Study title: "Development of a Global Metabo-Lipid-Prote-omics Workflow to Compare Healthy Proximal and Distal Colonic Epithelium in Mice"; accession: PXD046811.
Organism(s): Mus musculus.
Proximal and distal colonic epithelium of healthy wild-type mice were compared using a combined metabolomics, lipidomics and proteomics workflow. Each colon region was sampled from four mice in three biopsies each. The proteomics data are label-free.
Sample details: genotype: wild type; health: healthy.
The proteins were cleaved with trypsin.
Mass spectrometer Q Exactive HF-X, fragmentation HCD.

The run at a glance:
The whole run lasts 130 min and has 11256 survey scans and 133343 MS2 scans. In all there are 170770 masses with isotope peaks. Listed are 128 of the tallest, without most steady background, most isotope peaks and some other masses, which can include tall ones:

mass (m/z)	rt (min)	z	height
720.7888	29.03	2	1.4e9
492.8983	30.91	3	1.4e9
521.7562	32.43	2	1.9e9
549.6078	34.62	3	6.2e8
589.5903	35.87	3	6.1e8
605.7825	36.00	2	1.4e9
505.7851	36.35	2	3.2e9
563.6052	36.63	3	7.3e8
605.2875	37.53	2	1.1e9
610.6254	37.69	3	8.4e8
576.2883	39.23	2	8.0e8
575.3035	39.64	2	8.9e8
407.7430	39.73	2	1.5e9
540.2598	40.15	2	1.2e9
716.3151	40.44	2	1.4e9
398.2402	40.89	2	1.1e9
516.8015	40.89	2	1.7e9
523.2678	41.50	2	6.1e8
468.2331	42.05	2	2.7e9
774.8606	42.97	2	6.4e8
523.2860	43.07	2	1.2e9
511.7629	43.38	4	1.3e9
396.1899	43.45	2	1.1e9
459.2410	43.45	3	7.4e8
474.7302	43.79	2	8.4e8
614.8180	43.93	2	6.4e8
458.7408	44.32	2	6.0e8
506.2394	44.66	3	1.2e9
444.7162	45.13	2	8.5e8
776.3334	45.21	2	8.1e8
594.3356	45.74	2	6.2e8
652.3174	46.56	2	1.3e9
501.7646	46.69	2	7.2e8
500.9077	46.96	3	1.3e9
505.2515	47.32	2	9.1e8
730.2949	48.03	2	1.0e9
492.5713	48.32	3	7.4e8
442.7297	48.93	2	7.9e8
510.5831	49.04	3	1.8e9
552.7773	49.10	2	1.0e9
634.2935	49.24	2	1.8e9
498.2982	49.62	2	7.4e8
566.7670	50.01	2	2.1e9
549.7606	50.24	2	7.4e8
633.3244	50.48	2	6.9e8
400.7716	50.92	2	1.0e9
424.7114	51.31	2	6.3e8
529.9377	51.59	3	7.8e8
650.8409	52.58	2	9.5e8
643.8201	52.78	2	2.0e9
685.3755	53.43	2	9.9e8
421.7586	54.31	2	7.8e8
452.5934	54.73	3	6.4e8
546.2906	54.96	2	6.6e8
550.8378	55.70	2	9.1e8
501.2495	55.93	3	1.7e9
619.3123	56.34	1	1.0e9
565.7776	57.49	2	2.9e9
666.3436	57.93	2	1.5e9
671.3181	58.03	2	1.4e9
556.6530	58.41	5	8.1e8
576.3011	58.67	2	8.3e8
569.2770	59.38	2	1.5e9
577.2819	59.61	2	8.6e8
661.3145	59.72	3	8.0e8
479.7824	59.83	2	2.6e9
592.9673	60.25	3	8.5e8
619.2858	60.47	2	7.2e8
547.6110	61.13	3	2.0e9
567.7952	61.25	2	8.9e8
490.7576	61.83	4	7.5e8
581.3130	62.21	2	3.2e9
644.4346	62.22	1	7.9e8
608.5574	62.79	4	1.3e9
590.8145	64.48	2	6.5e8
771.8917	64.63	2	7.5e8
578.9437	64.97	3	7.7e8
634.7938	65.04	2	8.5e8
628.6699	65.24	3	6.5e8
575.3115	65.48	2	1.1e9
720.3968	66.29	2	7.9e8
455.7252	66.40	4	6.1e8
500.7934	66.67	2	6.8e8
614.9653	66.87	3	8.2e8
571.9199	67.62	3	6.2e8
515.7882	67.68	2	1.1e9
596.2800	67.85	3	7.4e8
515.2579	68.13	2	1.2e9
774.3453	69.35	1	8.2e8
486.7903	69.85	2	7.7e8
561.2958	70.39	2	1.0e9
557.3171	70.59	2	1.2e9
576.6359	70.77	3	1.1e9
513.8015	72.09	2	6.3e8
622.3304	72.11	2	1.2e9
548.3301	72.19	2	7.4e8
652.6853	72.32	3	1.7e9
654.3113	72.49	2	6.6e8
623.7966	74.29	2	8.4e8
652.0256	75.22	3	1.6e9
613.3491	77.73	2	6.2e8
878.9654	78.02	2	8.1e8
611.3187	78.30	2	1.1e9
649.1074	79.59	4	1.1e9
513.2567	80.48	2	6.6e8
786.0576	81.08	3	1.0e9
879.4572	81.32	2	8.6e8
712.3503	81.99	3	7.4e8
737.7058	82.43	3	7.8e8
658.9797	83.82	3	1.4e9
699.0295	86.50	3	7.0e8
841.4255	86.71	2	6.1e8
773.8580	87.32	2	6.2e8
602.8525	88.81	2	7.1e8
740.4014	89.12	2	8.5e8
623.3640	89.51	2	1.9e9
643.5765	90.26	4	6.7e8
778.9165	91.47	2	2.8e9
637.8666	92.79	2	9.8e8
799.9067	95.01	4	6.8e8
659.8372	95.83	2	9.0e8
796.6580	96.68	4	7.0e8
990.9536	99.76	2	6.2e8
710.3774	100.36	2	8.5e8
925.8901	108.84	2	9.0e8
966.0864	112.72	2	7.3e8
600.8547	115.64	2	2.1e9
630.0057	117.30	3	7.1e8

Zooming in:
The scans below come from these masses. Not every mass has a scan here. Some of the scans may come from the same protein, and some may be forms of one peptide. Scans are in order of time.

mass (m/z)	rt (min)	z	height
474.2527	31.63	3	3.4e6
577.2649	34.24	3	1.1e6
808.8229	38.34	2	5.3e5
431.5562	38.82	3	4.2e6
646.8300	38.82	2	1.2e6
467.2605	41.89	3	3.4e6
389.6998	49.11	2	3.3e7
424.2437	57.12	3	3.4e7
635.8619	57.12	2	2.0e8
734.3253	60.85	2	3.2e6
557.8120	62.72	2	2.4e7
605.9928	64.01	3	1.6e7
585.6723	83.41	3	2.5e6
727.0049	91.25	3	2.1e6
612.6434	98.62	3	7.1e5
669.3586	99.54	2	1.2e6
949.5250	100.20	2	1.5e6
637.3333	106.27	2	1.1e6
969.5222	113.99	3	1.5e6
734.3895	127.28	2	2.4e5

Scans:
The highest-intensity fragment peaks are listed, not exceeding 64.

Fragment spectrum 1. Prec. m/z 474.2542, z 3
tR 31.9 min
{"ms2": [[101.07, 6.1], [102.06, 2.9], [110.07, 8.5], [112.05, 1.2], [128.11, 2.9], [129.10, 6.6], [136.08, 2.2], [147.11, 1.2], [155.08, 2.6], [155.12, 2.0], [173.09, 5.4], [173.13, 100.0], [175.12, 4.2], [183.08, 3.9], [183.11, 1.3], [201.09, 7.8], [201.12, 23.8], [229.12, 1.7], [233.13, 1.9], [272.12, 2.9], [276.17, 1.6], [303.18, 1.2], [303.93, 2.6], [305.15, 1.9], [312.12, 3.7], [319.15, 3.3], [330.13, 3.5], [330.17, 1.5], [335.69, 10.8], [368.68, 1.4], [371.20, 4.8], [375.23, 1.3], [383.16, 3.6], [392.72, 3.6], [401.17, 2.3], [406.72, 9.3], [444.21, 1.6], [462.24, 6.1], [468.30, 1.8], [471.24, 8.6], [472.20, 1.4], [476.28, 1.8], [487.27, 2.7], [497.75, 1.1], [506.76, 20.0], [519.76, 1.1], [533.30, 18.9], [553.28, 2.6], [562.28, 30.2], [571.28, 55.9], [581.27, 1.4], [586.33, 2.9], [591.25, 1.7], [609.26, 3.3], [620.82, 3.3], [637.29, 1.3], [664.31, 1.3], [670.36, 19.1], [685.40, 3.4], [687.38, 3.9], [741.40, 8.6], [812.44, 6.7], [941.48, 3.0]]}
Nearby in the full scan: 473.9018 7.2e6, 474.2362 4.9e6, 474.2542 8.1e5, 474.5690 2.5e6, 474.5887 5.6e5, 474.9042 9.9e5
Possible sequences:
  KNC(cam)PHVVVGTPGR - 0.90
Peaks accounted for: 110.07 immonium H | 175.12 y1 | 319.15 b5^2 | 368.68 b6^2 | 487.27 y5 | 586.33 y6 | 637.29 b5 | 685.40 y7

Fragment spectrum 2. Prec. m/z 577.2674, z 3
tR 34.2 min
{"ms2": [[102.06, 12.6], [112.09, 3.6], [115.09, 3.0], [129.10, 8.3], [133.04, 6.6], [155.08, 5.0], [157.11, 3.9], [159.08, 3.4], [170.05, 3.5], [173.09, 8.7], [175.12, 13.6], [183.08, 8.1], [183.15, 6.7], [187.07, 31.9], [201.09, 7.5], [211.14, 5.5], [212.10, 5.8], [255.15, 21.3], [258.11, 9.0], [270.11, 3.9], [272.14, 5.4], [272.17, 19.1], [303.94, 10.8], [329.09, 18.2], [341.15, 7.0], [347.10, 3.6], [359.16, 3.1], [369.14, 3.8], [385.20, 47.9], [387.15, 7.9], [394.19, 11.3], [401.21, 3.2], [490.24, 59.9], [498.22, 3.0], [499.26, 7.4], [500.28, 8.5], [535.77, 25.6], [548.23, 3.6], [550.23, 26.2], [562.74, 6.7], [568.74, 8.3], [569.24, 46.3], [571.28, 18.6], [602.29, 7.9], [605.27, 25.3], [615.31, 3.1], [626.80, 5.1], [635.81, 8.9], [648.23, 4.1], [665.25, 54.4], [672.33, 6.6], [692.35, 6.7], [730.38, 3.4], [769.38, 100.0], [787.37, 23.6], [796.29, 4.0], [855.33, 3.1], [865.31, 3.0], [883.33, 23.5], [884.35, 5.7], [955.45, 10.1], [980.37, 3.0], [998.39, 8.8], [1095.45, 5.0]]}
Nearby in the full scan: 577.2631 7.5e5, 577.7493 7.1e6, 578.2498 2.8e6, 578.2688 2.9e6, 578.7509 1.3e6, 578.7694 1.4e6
Possible sequences:
  EGC(cam)LEAPQDKPDQSR - 0.99
Peaks accounted for: 102.06 a1 | 112.09 immonium R-17 | 133.04 immonium C(cam) | 157.11 y1-18 | 159.08 a2 | 175.12 y1 | 187.07 b2 | 329.09 b3-18 | 341.15 internal PQD | 347.10 b3 | 535.77 y9^2 | 571.28 y10^2 | 602.29 y5 | 626.80 y11-18^2 | 635.81 y11^2 | 692.35 y12^2 | 730.38 y6
Further peaks fit a co-eluting peptide: RDYDDMSPR/2 at m/z 577.75, with 272.14 b2 | 272.17 y2 | 490.24 y4 | 550.23 b4 | 605.27 y5 | 665.25 b5 | 796.29 b6 | 980.37 b8 | 998.39 y8

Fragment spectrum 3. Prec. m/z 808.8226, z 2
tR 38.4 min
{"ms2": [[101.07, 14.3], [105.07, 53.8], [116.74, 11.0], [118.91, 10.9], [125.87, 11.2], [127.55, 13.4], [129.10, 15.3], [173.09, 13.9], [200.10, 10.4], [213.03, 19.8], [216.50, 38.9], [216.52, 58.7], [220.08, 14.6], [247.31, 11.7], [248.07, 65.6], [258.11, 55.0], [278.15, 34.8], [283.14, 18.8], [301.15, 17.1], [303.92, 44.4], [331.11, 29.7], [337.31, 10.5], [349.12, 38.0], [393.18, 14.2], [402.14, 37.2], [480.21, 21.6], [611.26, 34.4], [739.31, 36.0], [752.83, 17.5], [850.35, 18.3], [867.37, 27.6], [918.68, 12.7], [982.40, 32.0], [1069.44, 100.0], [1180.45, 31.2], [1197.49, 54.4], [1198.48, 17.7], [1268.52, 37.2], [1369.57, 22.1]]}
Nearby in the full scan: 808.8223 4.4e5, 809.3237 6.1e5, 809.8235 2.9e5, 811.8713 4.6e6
Possible sequences:
  SC(cam)TAQSDQGAMSDMK - 0.99
Peaks accounted for: 101.07 immonium Q | 129.10 y1-18 | 173.09 internal TA | 200.10 internal AQ | 220.08 a2 | 248.07 b2 | 278.15 y2 | 283.14 internal TAQ-18 | 301.15 internal TAQ | 331.11 b3-18 | 349.12 b3 | 393.18 y3 | 402.14 b4-18 | 480.21 y4 | 611.26 y5 | 739.31 y7 | 850.35 y8-17 | 867.37 y8 | 982.40 y9 | 1069.44 y10 | 1180.45 y11-17 | 1197.49 y11 | 1268.52 y12 | 1369.57 y13

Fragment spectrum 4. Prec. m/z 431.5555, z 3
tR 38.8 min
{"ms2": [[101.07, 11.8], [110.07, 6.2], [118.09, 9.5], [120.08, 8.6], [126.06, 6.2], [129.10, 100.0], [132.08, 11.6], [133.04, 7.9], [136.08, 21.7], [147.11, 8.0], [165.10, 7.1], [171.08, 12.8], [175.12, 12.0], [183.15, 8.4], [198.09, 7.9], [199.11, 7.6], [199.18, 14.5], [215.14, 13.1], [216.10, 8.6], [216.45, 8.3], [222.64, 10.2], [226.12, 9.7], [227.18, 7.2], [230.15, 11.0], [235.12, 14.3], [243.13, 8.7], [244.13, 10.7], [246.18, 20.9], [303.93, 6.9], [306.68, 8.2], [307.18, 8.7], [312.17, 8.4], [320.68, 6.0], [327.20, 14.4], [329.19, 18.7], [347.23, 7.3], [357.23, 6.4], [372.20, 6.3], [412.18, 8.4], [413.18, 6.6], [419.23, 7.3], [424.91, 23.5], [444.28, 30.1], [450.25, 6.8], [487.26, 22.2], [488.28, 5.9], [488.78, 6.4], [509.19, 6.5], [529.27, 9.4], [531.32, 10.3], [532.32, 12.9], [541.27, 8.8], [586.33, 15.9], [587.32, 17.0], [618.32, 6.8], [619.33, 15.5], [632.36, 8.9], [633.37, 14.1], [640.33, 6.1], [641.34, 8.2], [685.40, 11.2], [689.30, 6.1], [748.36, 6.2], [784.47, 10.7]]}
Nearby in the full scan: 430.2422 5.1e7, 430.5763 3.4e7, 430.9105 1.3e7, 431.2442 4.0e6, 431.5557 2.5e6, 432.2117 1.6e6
Compared with scan 1, this peptide measures about 128.10 Da lighter. Recurring here: scan 1's y1, y5, y6 and y7. Moved by the same mass: that scan's b5 to 509.19 (b4 here).
Possible sequences:
  NC(cam)PHVVVGTPGR - 0.99
Peaks accounted for: 110.07 immonium H | 133.04 immonium C(cam) | 165.10 y3^2 | 175.12 y1 | 244.13 y5^2 | 312.17 y3-17 | 329.19 y3 | 487.26 y5 | 509.19 b4 | 586.33 y6 | 685.40 y7 | 784.47 y8

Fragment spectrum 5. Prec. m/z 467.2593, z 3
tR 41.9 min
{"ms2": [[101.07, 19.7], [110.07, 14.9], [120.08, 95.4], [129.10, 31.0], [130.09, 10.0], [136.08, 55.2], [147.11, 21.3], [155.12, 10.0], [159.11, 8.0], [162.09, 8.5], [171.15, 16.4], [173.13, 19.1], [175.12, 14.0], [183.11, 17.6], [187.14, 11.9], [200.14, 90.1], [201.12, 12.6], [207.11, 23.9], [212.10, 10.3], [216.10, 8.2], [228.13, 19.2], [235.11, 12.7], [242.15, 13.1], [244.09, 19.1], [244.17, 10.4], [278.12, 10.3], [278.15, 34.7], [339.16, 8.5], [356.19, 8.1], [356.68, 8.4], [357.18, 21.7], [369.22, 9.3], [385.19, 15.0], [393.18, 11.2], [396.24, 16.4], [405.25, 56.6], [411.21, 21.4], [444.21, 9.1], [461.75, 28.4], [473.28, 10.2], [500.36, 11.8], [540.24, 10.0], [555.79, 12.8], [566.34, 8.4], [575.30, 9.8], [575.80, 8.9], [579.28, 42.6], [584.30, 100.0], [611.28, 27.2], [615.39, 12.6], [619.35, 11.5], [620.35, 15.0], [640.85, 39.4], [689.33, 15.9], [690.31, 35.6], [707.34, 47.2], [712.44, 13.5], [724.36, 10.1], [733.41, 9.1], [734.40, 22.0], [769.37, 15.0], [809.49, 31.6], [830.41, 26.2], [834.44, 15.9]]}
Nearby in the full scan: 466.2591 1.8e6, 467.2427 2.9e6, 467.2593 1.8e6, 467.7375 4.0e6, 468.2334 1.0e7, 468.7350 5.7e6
Possible sequences:
  FSLQDPPN(deam)KKPK - 0.98
Peaks accounted for: 101.07 immonium Q | 120.08 immonium F | 129.10 y1-18 | 130.09 y1-17 | 147.11 y1 | 207.11 a2 | 235.11 b2 | 244.17 y2 | 357.18 internal LQD | 405.25 y7^2 | 444.21 internal SLQD | 500.36 y4 | 615.39 y5 | 712.44 y6 | 809.49 y7

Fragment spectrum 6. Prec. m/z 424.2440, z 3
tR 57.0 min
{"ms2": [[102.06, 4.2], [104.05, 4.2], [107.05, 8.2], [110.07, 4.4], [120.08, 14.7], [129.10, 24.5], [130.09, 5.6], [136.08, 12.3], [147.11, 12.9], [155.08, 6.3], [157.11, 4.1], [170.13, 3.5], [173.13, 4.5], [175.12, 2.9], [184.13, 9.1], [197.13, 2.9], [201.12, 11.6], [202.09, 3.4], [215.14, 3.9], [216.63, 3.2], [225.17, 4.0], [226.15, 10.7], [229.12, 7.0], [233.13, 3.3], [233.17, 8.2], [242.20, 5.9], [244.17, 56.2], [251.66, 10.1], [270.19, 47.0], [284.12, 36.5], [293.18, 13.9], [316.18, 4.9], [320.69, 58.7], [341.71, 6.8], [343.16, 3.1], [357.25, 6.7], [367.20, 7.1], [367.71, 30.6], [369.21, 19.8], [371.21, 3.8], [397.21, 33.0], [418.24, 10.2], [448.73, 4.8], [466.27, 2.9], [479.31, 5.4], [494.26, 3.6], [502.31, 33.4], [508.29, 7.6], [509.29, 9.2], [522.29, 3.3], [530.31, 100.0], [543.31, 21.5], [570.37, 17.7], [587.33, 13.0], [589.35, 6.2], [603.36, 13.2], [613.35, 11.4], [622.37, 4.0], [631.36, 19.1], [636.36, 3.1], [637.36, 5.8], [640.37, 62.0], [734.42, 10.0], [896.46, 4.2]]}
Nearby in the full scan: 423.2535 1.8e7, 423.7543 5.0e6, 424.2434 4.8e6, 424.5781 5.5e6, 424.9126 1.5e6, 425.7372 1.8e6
Possible sequences:
  RIPYTPGEIPK - 0.99
Peaks accounted for: 102.06 immonium E | 129.10 y1-18 | 130.09 y1-17 | 136.08 immonium Y | 147.11 y1 | 155.08 internal PG | 175.12 b3-18^2 | 184.13 b3^2 | 226.15 y2-18 | 242.20 a2 | 244.17 y2 | 270.19 b2 | 284.12 internal PGE | 316.18 b5^2 | 320.69 y6^2 | 357.25 y3 | 397.21 internal PGEI | 418.24 precursor-18^3 | 448.73 b8-18^2 | 494.26 internal PGEIP | 502.31 a4 | 530.31 b4 | 543.31 y5 | 603.36 a5 | 613.35 b5-18 | 631.36 b5 | 640.37 y6 | 896.46 b8-18

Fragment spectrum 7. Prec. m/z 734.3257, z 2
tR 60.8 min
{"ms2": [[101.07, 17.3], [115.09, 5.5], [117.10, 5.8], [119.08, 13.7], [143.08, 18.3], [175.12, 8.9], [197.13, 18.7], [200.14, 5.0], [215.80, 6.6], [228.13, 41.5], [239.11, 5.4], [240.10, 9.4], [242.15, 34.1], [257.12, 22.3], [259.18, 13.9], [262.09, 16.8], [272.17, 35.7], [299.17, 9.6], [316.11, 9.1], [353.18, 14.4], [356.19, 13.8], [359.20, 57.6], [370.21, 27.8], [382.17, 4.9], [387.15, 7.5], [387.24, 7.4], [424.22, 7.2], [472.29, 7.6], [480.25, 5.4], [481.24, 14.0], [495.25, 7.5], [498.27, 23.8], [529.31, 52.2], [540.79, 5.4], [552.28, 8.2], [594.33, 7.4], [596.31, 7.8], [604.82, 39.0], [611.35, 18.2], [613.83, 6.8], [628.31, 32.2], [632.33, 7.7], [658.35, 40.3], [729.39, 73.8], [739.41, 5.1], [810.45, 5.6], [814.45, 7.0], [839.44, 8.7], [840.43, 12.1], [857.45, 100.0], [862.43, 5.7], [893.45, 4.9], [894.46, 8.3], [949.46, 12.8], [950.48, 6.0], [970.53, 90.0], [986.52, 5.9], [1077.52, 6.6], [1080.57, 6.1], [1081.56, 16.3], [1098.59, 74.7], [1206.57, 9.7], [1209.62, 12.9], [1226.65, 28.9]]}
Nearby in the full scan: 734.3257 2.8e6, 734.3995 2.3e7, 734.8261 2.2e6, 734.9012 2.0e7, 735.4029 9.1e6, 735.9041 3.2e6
Possible sequences:
  TC(cam)EQSMVEQLDK - 0.90
Peaks accounted for: 101.07 immonium Q | 262.09 b2 | 632.33 y5 | 862.43 y7 | 949.46 y8 | 1077.52 y9 | 1206.57 y10
Further peaks fit a co-eluting peptide: AAVQQLQAEGLSPR/2 at m/z 734.40, with 143.08 b2 | 175.12 y1 | 242.15 b3 | 272.17 y2 | 359.20 y3 | 370.21 b4 | 472.29 y4 | 498.27 b5 | 529.31 y5 | 611.35 b6 | 658.35 y6 | 729.39 y7 | 739.41 b7 | 810.45 b8 | 857.45 y8 | 970.53 y9 | 1098.59 y10 | 1226.65 y11

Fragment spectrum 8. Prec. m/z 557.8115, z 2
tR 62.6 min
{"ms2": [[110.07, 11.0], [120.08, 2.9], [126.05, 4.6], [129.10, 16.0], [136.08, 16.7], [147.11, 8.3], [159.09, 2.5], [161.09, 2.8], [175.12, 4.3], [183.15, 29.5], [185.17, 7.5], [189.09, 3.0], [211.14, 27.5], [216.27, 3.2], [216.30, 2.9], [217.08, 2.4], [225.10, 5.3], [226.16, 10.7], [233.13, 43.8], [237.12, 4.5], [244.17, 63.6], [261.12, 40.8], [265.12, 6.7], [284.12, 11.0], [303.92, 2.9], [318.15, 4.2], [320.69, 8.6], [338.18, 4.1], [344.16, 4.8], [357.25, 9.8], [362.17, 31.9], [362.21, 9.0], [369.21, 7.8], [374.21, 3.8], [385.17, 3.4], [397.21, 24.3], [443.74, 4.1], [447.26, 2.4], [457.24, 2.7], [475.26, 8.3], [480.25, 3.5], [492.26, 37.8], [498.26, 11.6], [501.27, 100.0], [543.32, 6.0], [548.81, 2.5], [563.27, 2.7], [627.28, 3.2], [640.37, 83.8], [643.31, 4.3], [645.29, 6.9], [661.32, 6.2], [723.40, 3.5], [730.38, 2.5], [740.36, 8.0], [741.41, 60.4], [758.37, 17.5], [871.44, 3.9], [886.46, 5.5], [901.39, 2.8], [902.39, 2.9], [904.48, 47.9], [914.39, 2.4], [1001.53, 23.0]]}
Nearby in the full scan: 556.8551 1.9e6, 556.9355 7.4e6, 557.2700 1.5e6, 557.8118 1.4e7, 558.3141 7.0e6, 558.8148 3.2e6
Against scan 6, the neutral mass is about 156.10 Da lighter. Recurring here: that scan's y1, y2, y3, y5, y6 and y6^2. Shifted by that mass: that scan's b4 to 374.21 (b3 here), b5 to 475.26 (b4 here).
Possible sequences:
  IPYTPGEIPK - 0.99
Peaks accounted for: 129.10 y1-18 | 136.08 immonium Y | 147.11 y1 | 183.15 a2 | 211.14 b2 | 226.16 y2-18 | 233.13 internal PY-28 | 237.12 internal YT-28 | 244.17 y2 | 261.12 internal PY | 265.12 internal YT | 284.12 internal PGE | 320.69 y6^2 | 344.16 internal PYT-18 | 357.25 y3 | 362.17 internal PYT | 362.21 y7-18^2 | 374.21 b3 | 385.17 internal TPGE | 397.21 internal PGEI | 443.74 y8-18^2 | 447.26 a4 | 457.24 b4-18 | 475.26 b4 | 492.26 y9-18^2 | 501.27 y9^2 | 543.32 y5 | 548.81 precursor-18^2 | 640.37 y6 | 645.29 internal PYTPGE | 723.40 y7-18 | 730.38 a7 | 740.36 b7-18 | 741.41 y7 | 758.37 b7 | 886.46 y8-18 | 904.48 y8 | 1001.53 y9

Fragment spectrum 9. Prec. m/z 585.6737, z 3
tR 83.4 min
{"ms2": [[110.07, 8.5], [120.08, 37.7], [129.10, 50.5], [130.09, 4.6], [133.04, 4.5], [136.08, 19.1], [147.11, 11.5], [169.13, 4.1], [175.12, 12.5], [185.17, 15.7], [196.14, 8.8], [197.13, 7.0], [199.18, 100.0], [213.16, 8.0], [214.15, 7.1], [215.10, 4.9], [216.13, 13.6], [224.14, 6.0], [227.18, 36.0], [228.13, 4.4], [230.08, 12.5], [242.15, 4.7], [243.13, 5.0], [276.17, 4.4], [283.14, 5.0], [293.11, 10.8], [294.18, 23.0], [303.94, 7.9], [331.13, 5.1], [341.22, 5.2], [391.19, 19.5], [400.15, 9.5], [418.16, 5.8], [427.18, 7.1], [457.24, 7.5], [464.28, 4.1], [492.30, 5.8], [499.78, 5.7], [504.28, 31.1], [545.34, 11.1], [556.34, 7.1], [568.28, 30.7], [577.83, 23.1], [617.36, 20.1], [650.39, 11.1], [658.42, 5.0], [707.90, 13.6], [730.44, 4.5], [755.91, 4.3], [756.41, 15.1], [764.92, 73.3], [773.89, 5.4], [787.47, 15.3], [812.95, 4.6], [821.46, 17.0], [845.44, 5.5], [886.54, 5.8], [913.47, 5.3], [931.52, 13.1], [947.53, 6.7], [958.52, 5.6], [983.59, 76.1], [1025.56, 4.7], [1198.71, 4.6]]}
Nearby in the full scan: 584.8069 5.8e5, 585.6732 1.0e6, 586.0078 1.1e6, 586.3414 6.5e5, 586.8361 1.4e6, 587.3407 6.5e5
Possible sequences:
  LLNDTSKPVGLLLSER - 0.99
Peaks accounted for: 169.13 internal PV-28 | 175.12 y1 | 197.13 internal PV | 199.18 a2 | 216.13 internal SK | 227.18 b2 | 228.13 internal LN | 230.08 internal ND | 331.13 internal NDT | 341.22 b3 | 391.19 y3 | 418.16 internal NDTS | 492.30 y9^2 | 504.28 y4 | 556.34 y10^2 | 617.36 y5 | 650.39 y12^2 | 707.90 y13^2 | 730.44 y6 | 755.91 y14-18^2 | 756.41 y14-17^2 | 764.92 y14^2 | 787.47 y7 | 812.95 y15-17^2 | 821.46 y15^2 | 886.54 y8 | 983.59 y9 | 1025.56 b10 | 1198.71 y11

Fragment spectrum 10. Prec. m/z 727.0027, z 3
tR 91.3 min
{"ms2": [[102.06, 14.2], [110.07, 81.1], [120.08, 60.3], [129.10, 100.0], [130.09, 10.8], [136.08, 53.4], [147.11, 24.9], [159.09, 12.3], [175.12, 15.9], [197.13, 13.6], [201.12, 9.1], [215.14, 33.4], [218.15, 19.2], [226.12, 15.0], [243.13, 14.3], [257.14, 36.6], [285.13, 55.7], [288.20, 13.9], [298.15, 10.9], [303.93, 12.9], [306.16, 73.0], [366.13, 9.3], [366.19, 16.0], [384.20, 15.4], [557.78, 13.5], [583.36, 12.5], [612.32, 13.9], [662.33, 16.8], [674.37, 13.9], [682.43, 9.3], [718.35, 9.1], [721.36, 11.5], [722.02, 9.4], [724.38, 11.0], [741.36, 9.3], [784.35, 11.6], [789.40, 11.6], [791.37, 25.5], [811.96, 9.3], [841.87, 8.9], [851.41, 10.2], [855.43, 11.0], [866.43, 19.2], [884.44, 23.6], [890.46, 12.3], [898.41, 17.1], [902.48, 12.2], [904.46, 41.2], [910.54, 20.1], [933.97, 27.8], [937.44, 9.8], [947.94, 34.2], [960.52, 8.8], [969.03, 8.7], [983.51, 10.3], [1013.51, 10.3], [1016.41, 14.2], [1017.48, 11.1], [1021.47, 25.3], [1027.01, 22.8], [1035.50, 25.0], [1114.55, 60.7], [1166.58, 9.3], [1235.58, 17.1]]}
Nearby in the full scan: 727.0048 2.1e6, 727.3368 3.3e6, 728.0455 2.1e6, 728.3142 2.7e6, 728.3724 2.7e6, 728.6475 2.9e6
Possible sequences:
  HFVLDEC(cam)DKMLEQLDMR - 0.99
Peaks accounted for: 102.06 immonium E | 110.07 immonium H | 120.08 immonium F | 175.12 y1 | 215.14 internal LE-28 | 243.13 internal LE | 257.14 a2 | 285.13 b2 | 306.16 y2 | 366.19 b3-18 | 384.20 b3 | 612.32 b5 | 662.33 y5 | 741.36 b6 | 784.35 y12^2 | 791.37 y6 | 841.87 y13^2 | 898.41 y14^2 | 904.46 y7 | 937.44 b15^2 | 947.94 y15^2 | 1016.41 b8 | 1017.48 y8-18 | 1021.47 y16^2 | 1035.50 y8

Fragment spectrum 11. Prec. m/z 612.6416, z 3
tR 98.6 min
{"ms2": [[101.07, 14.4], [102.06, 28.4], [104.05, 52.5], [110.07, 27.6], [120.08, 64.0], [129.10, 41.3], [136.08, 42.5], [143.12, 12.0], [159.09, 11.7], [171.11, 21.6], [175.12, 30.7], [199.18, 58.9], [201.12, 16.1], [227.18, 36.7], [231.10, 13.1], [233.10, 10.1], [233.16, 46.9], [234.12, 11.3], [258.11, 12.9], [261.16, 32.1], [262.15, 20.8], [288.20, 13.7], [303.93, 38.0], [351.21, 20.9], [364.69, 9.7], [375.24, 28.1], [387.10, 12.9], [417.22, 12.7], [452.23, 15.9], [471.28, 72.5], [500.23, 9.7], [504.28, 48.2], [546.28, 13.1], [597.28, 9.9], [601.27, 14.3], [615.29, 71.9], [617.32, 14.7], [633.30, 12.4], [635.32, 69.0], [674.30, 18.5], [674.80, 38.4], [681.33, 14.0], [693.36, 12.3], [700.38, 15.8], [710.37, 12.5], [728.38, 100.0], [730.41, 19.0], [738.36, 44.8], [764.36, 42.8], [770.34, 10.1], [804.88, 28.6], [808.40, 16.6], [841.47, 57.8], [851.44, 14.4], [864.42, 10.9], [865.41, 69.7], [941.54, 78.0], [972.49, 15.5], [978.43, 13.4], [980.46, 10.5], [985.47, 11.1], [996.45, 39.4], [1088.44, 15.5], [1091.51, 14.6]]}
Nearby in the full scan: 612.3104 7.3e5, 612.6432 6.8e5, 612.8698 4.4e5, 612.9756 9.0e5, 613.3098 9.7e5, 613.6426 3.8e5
Possible sequences:
  HSLNYIQEIGSGWFGK - 0.99
Peaks accounted for: 101.07 immonium Q | 102.06 immonium E | 110.07 immonium H | 120.08 immonium F | 129.10 y1-18 | 136.08 immonium Y | 159.09 immonium W | 351.21 y3 | 364.69 b6^2 | 417.22 y8-18^2 | 452.23 b4 | 597.28 b5-18 | 615.29 b5 | 681.33 y6 | 700.38 a6 | 710.37 b6-18 | 728.38 b6 | 738.36 y7 | 808.40 b14-17^2 | 851.44 y8 | 980.46 y9 | 985.47 b8 | 1091.51 y10-17

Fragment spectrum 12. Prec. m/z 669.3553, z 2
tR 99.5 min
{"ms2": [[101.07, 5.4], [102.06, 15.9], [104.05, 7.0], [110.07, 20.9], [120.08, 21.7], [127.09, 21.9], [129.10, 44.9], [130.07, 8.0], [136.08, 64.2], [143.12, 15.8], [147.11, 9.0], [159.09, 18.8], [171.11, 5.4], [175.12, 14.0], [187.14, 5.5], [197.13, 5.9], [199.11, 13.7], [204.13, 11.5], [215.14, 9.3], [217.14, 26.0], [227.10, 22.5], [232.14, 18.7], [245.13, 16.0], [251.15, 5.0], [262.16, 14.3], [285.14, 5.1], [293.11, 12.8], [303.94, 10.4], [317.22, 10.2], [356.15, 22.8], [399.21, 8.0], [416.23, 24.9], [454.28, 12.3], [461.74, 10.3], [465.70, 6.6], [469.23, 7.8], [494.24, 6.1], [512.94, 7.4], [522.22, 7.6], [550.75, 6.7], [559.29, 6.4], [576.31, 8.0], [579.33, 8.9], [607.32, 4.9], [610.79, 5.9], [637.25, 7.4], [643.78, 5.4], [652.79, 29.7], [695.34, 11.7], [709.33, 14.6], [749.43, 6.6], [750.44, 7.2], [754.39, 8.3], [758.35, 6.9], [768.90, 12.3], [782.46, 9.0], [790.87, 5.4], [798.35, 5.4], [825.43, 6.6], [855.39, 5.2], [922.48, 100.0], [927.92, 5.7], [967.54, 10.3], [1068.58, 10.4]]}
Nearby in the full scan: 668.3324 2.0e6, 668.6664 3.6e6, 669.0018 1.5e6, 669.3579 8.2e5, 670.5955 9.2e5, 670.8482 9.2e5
Possible sequences:
  MLK(carb)PAFIFDGR - 0.90
Peaks accounted for: 104.05 immonium M | 120.08 immonium F | 175.12 y1 | 217.14 a2 | 232.14 y2 | 245.13 b2 | 399.21 b3-17 | 416.23 b3 | 461.74 y8^2 | 494.24 y4 | 607.32 y5 | 754.39 y6 | 825.43 y7 | 922.48 y8

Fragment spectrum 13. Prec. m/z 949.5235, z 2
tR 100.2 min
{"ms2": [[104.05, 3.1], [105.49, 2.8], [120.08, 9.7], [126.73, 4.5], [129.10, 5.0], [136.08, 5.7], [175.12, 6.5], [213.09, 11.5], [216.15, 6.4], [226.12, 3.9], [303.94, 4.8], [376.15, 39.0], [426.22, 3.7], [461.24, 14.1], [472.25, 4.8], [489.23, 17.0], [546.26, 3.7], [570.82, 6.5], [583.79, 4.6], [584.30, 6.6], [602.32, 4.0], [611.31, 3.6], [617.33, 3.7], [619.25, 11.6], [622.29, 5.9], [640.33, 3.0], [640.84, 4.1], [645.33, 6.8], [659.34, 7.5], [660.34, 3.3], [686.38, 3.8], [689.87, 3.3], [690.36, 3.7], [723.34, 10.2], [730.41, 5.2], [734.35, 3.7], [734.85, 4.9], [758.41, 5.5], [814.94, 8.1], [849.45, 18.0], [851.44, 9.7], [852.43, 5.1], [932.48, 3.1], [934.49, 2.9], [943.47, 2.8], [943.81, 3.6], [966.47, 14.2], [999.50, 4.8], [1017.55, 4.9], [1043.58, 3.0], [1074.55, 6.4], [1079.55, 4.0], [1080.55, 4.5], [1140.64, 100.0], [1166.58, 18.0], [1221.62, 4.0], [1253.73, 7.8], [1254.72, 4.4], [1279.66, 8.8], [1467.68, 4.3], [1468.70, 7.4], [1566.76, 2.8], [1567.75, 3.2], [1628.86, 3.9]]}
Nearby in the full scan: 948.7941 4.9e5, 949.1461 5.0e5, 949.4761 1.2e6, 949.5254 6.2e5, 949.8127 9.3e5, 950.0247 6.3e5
Possible sequences:
  LGVPDYIPSQQDILLAR - 0.90
Peaks accounted for: 136.08 immonium Y | 175.12 y1 | 376.15 internal PDY | 461.24 internal YIPS | 489.23 internal PDYI | 570.82 y10^2 | 617.33 a6 | 645.33 b6 | 730.41 a7 | 758.41 b7 | 814.94 y14^2 | 1043.58 y9 | 1140.64 y10 | 1253.73 y11 | 1628.86 y14
Further peaks fit a co-eluting peptide: VRTDITYPAGFMDVISIDKTGENFR/3 at m/z 949.15, with 472.25 b4 | 622.29 y5 | 686.38 b6 | 723.34 y6 | 849.45 b7 | 851.44 y7 | 966.47 y8 | 1074.55 b10 | 1079.55 y9 | 1166.58 y10 | 1221.62 b11 | 1279.66 y11 | 1566.76 b14

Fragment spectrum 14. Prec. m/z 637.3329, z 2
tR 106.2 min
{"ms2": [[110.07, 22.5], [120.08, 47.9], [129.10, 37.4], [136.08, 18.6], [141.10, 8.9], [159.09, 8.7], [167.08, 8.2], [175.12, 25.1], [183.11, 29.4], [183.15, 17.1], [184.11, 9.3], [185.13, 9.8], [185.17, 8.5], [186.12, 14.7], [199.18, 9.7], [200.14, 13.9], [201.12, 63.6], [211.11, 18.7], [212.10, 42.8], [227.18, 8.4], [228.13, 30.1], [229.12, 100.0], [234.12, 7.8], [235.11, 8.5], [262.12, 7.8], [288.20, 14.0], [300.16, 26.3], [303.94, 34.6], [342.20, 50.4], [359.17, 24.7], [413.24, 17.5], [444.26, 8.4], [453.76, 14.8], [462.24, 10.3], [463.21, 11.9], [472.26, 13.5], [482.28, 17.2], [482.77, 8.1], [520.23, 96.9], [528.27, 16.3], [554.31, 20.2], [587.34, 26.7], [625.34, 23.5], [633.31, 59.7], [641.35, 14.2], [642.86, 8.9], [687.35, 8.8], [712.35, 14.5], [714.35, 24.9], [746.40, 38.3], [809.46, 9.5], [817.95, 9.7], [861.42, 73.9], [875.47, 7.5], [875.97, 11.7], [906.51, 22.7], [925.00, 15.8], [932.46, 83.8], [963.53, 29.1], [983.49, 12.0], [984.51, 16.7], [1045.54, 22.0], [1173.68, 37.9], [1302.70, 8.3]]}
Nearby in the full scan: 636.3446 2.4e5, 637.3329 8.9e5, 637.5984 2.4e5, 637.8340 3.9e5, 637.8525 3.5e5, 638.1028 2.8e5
Possible sequences:
  DLLADLIGC(cam)QR - 0.99
Peaks accounted for: 175.12 y1 | 185.13 internal LA | 199.18 internal LL-28 | 201.12 a2 | 211.11 b2-18 | 227.18 internal LL | 229.12 b2 | 300.16 internal LAD | 342.20 b3 | 413.24 b4 | 463.21 y3 | 520.23 y4 | 528.27 b5 | 633.31 y5 | 641.35 b6 | 746.40 y6 | 861.42 y7 | 932.46 y8 | 1045.54 y9
Further peaks fit a co-eluting peptide: LNPNFLVDFGKEPLGPALAHELR/4 at m/z 637.60, with 228.13 b2 | 288.20 y2 | 554.31 y4 | 625.34 y5 | 963.53 y9 | 1173.68 y11

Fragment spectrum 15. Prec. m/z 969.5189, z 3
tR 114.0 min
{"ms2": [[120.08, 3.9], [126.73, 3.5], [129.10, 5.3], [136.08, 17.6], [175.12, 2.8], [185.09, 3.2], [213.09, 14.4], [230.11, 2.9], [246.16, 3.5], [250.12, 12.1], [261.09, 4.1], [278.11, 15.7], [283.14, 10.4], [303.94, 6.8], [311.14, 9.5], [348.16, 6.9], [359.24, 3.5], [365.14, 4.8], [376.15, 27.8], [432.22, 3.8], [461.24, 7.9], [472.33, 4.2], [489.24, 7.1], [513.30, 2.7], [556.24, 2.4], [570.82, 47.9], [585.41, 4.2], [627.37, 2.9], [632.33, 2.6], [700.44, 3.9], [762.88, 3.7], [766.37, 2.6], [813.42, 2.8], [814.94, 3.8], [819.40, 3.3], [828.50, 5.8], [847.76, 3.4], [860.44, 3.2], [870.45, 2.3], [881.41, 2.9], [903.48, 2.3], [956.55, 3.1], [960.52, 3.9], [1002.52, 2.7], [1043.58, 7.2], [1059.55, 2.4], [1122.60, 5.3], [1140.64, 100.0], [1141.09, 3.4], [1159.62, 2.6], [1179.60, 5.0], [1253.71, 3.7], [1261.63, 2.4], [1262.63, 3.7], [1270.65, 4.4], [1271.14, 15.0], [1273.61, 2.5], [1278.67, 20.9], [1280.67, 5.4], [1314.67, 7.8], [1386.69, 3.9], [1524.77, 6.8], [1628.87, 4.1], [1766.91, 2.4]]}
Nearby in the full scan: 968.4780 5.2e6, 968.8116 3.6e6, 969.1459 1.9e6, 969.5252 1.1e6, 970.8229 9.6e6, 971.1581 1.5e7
Relative to scan 13, this peptide measures about 1008.50 Da heavier. Recurring here: that scan's y1, y9, y10, y10^2, y11, y14 and y14^2. Shifted by that mass: scan 13's b7 to 1766.91 (b15 here).
Possible sequences:
  YFLDNLDKLGVPDYIPSQQDILLAR - 0.99
Peaks accounted for: 120.08 immonium F | 136.08 immonium Y | 175.12 y1 | 185.09 internal PS | 213.09 internal PD | 246.16 y2 | 283.14 a2 | 311.14 b2 | 359.24 y3 | 376.15 internal PDY | 461.24 internal YIPS | 472.33 y4 | 489.24 internal PDYI | 556.24 internal PSQQD | 570.82 y10^2 | 585.41 y5 | 627.37 y11^2 | 700.44 y6 | 766.37 b6 | 814.94 y14^2 | 828.50 y7 | 881.41 b7 | 956.55 y8 | 1043.58 y9 | 1122.60 b9 | 1140.64 y10 | 1179.60 b10 | 1253.71 y11 | 1261.63 b11-17 | 1278.67 b11 | 1628.87 y14 | 1766.91 b15

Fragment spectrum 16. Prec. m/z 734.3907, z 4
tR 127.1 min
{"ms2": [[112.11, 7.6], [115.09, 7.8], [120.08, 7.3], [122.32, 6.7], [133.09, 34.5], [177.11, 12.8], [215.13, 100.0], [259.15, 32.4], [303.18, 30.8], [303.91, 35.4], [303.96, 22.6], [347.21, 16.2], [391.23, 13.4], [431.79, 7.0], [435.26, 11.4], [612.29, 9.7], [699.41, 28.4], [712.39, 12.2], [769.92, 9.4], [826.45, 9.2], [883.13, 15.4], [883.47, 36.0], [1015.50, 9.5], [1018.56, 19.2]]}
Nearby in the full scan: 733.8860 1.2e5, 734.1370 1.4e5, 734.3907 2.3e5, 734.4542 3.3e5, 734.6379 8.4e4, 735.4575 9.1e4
Possible sequences: not identified

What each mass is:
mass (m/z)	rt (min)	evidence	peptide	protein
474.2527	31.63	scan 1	KNC(cam)PHVVVGTPGR	Ddx39a
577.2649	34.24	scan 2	EGC(cam)LEAPQDKPDQSR	Lmtk2
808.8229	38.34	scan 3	SC(cam)TAQSDQGAMSDMK	Reck
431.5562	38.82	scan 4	NC(cam)PHVVVGTPGR	Ddx39a
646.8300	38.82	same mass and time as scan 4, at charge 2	NC(cam)PHVVVGTPGR	Ddx39a
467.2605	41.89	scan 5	FSLQDPPN(deam)KKPK	Ugdh
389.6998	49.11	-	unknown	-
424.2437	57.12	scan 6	RIPYTPGEIPK	Ugdh
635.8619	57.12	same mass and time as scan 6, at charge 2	RIPYTPGEIPK	Ugdh
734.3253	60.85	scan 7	TC(cam)EQSMVEQLDK	Bccip
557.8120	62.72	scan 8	IPYTPGEIPK	Ugdh
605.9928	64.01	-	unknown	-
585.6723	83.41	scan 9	LLNDTSKPVGLLLSER	Bccip
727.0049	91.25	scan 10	HFVLDEC(cam)DKMLEQLDMR	Ddx39a
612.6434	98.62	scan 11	HSLNYIQEIGSGWFGK	Lmtk2
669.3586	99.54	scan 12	MLK(carb)PAFIFDGR	Ugdh
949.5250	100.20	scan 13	LGVPDYIPSQQDILLAR	Gna13
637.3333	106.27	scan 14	DLLADLIGC(cam)QR	Prp4k
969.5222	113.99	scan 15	YFLDNLDKLGVPDYIPSQQDILLAR	Gna13
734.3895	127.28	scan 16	unknown	-

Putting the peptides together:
- Scans 1, 4 and 10: 3 peptides of ATP-dependent RNA helicase DDX39A (Ddx39a, Q8VDW0). These scans cover residues 162-174 and 191-207 of its 427 residues.
- Scans 2 and 11: 2 peptides of Serine/threonine-protein kinase LMTK2 (Lmtk2, Q3TYD6). These scans cover residues 134-149 and 1119-1133 of its 1471 residues.
- Scans 5, 6, 8 and 12: 4 peptides of UDP-glucose 6-dehydrogenase (Ugdh, O70475). These scans cover residues 432-442 and 470-492 of its 493 residues.
- Scans 7 and 9: 2 peptides of BRCA2 and CDKN1A-interacting protein (Bccip, Q9CWI3). These scans cover residues 158-185 of its 316 residues.
- Scans 13 and 15: 2 peptides of Guanine nucleotide-binding protein subunit alpha-13 (Gna13, P27601). These scans cover residues 176-200 of its 377 residues.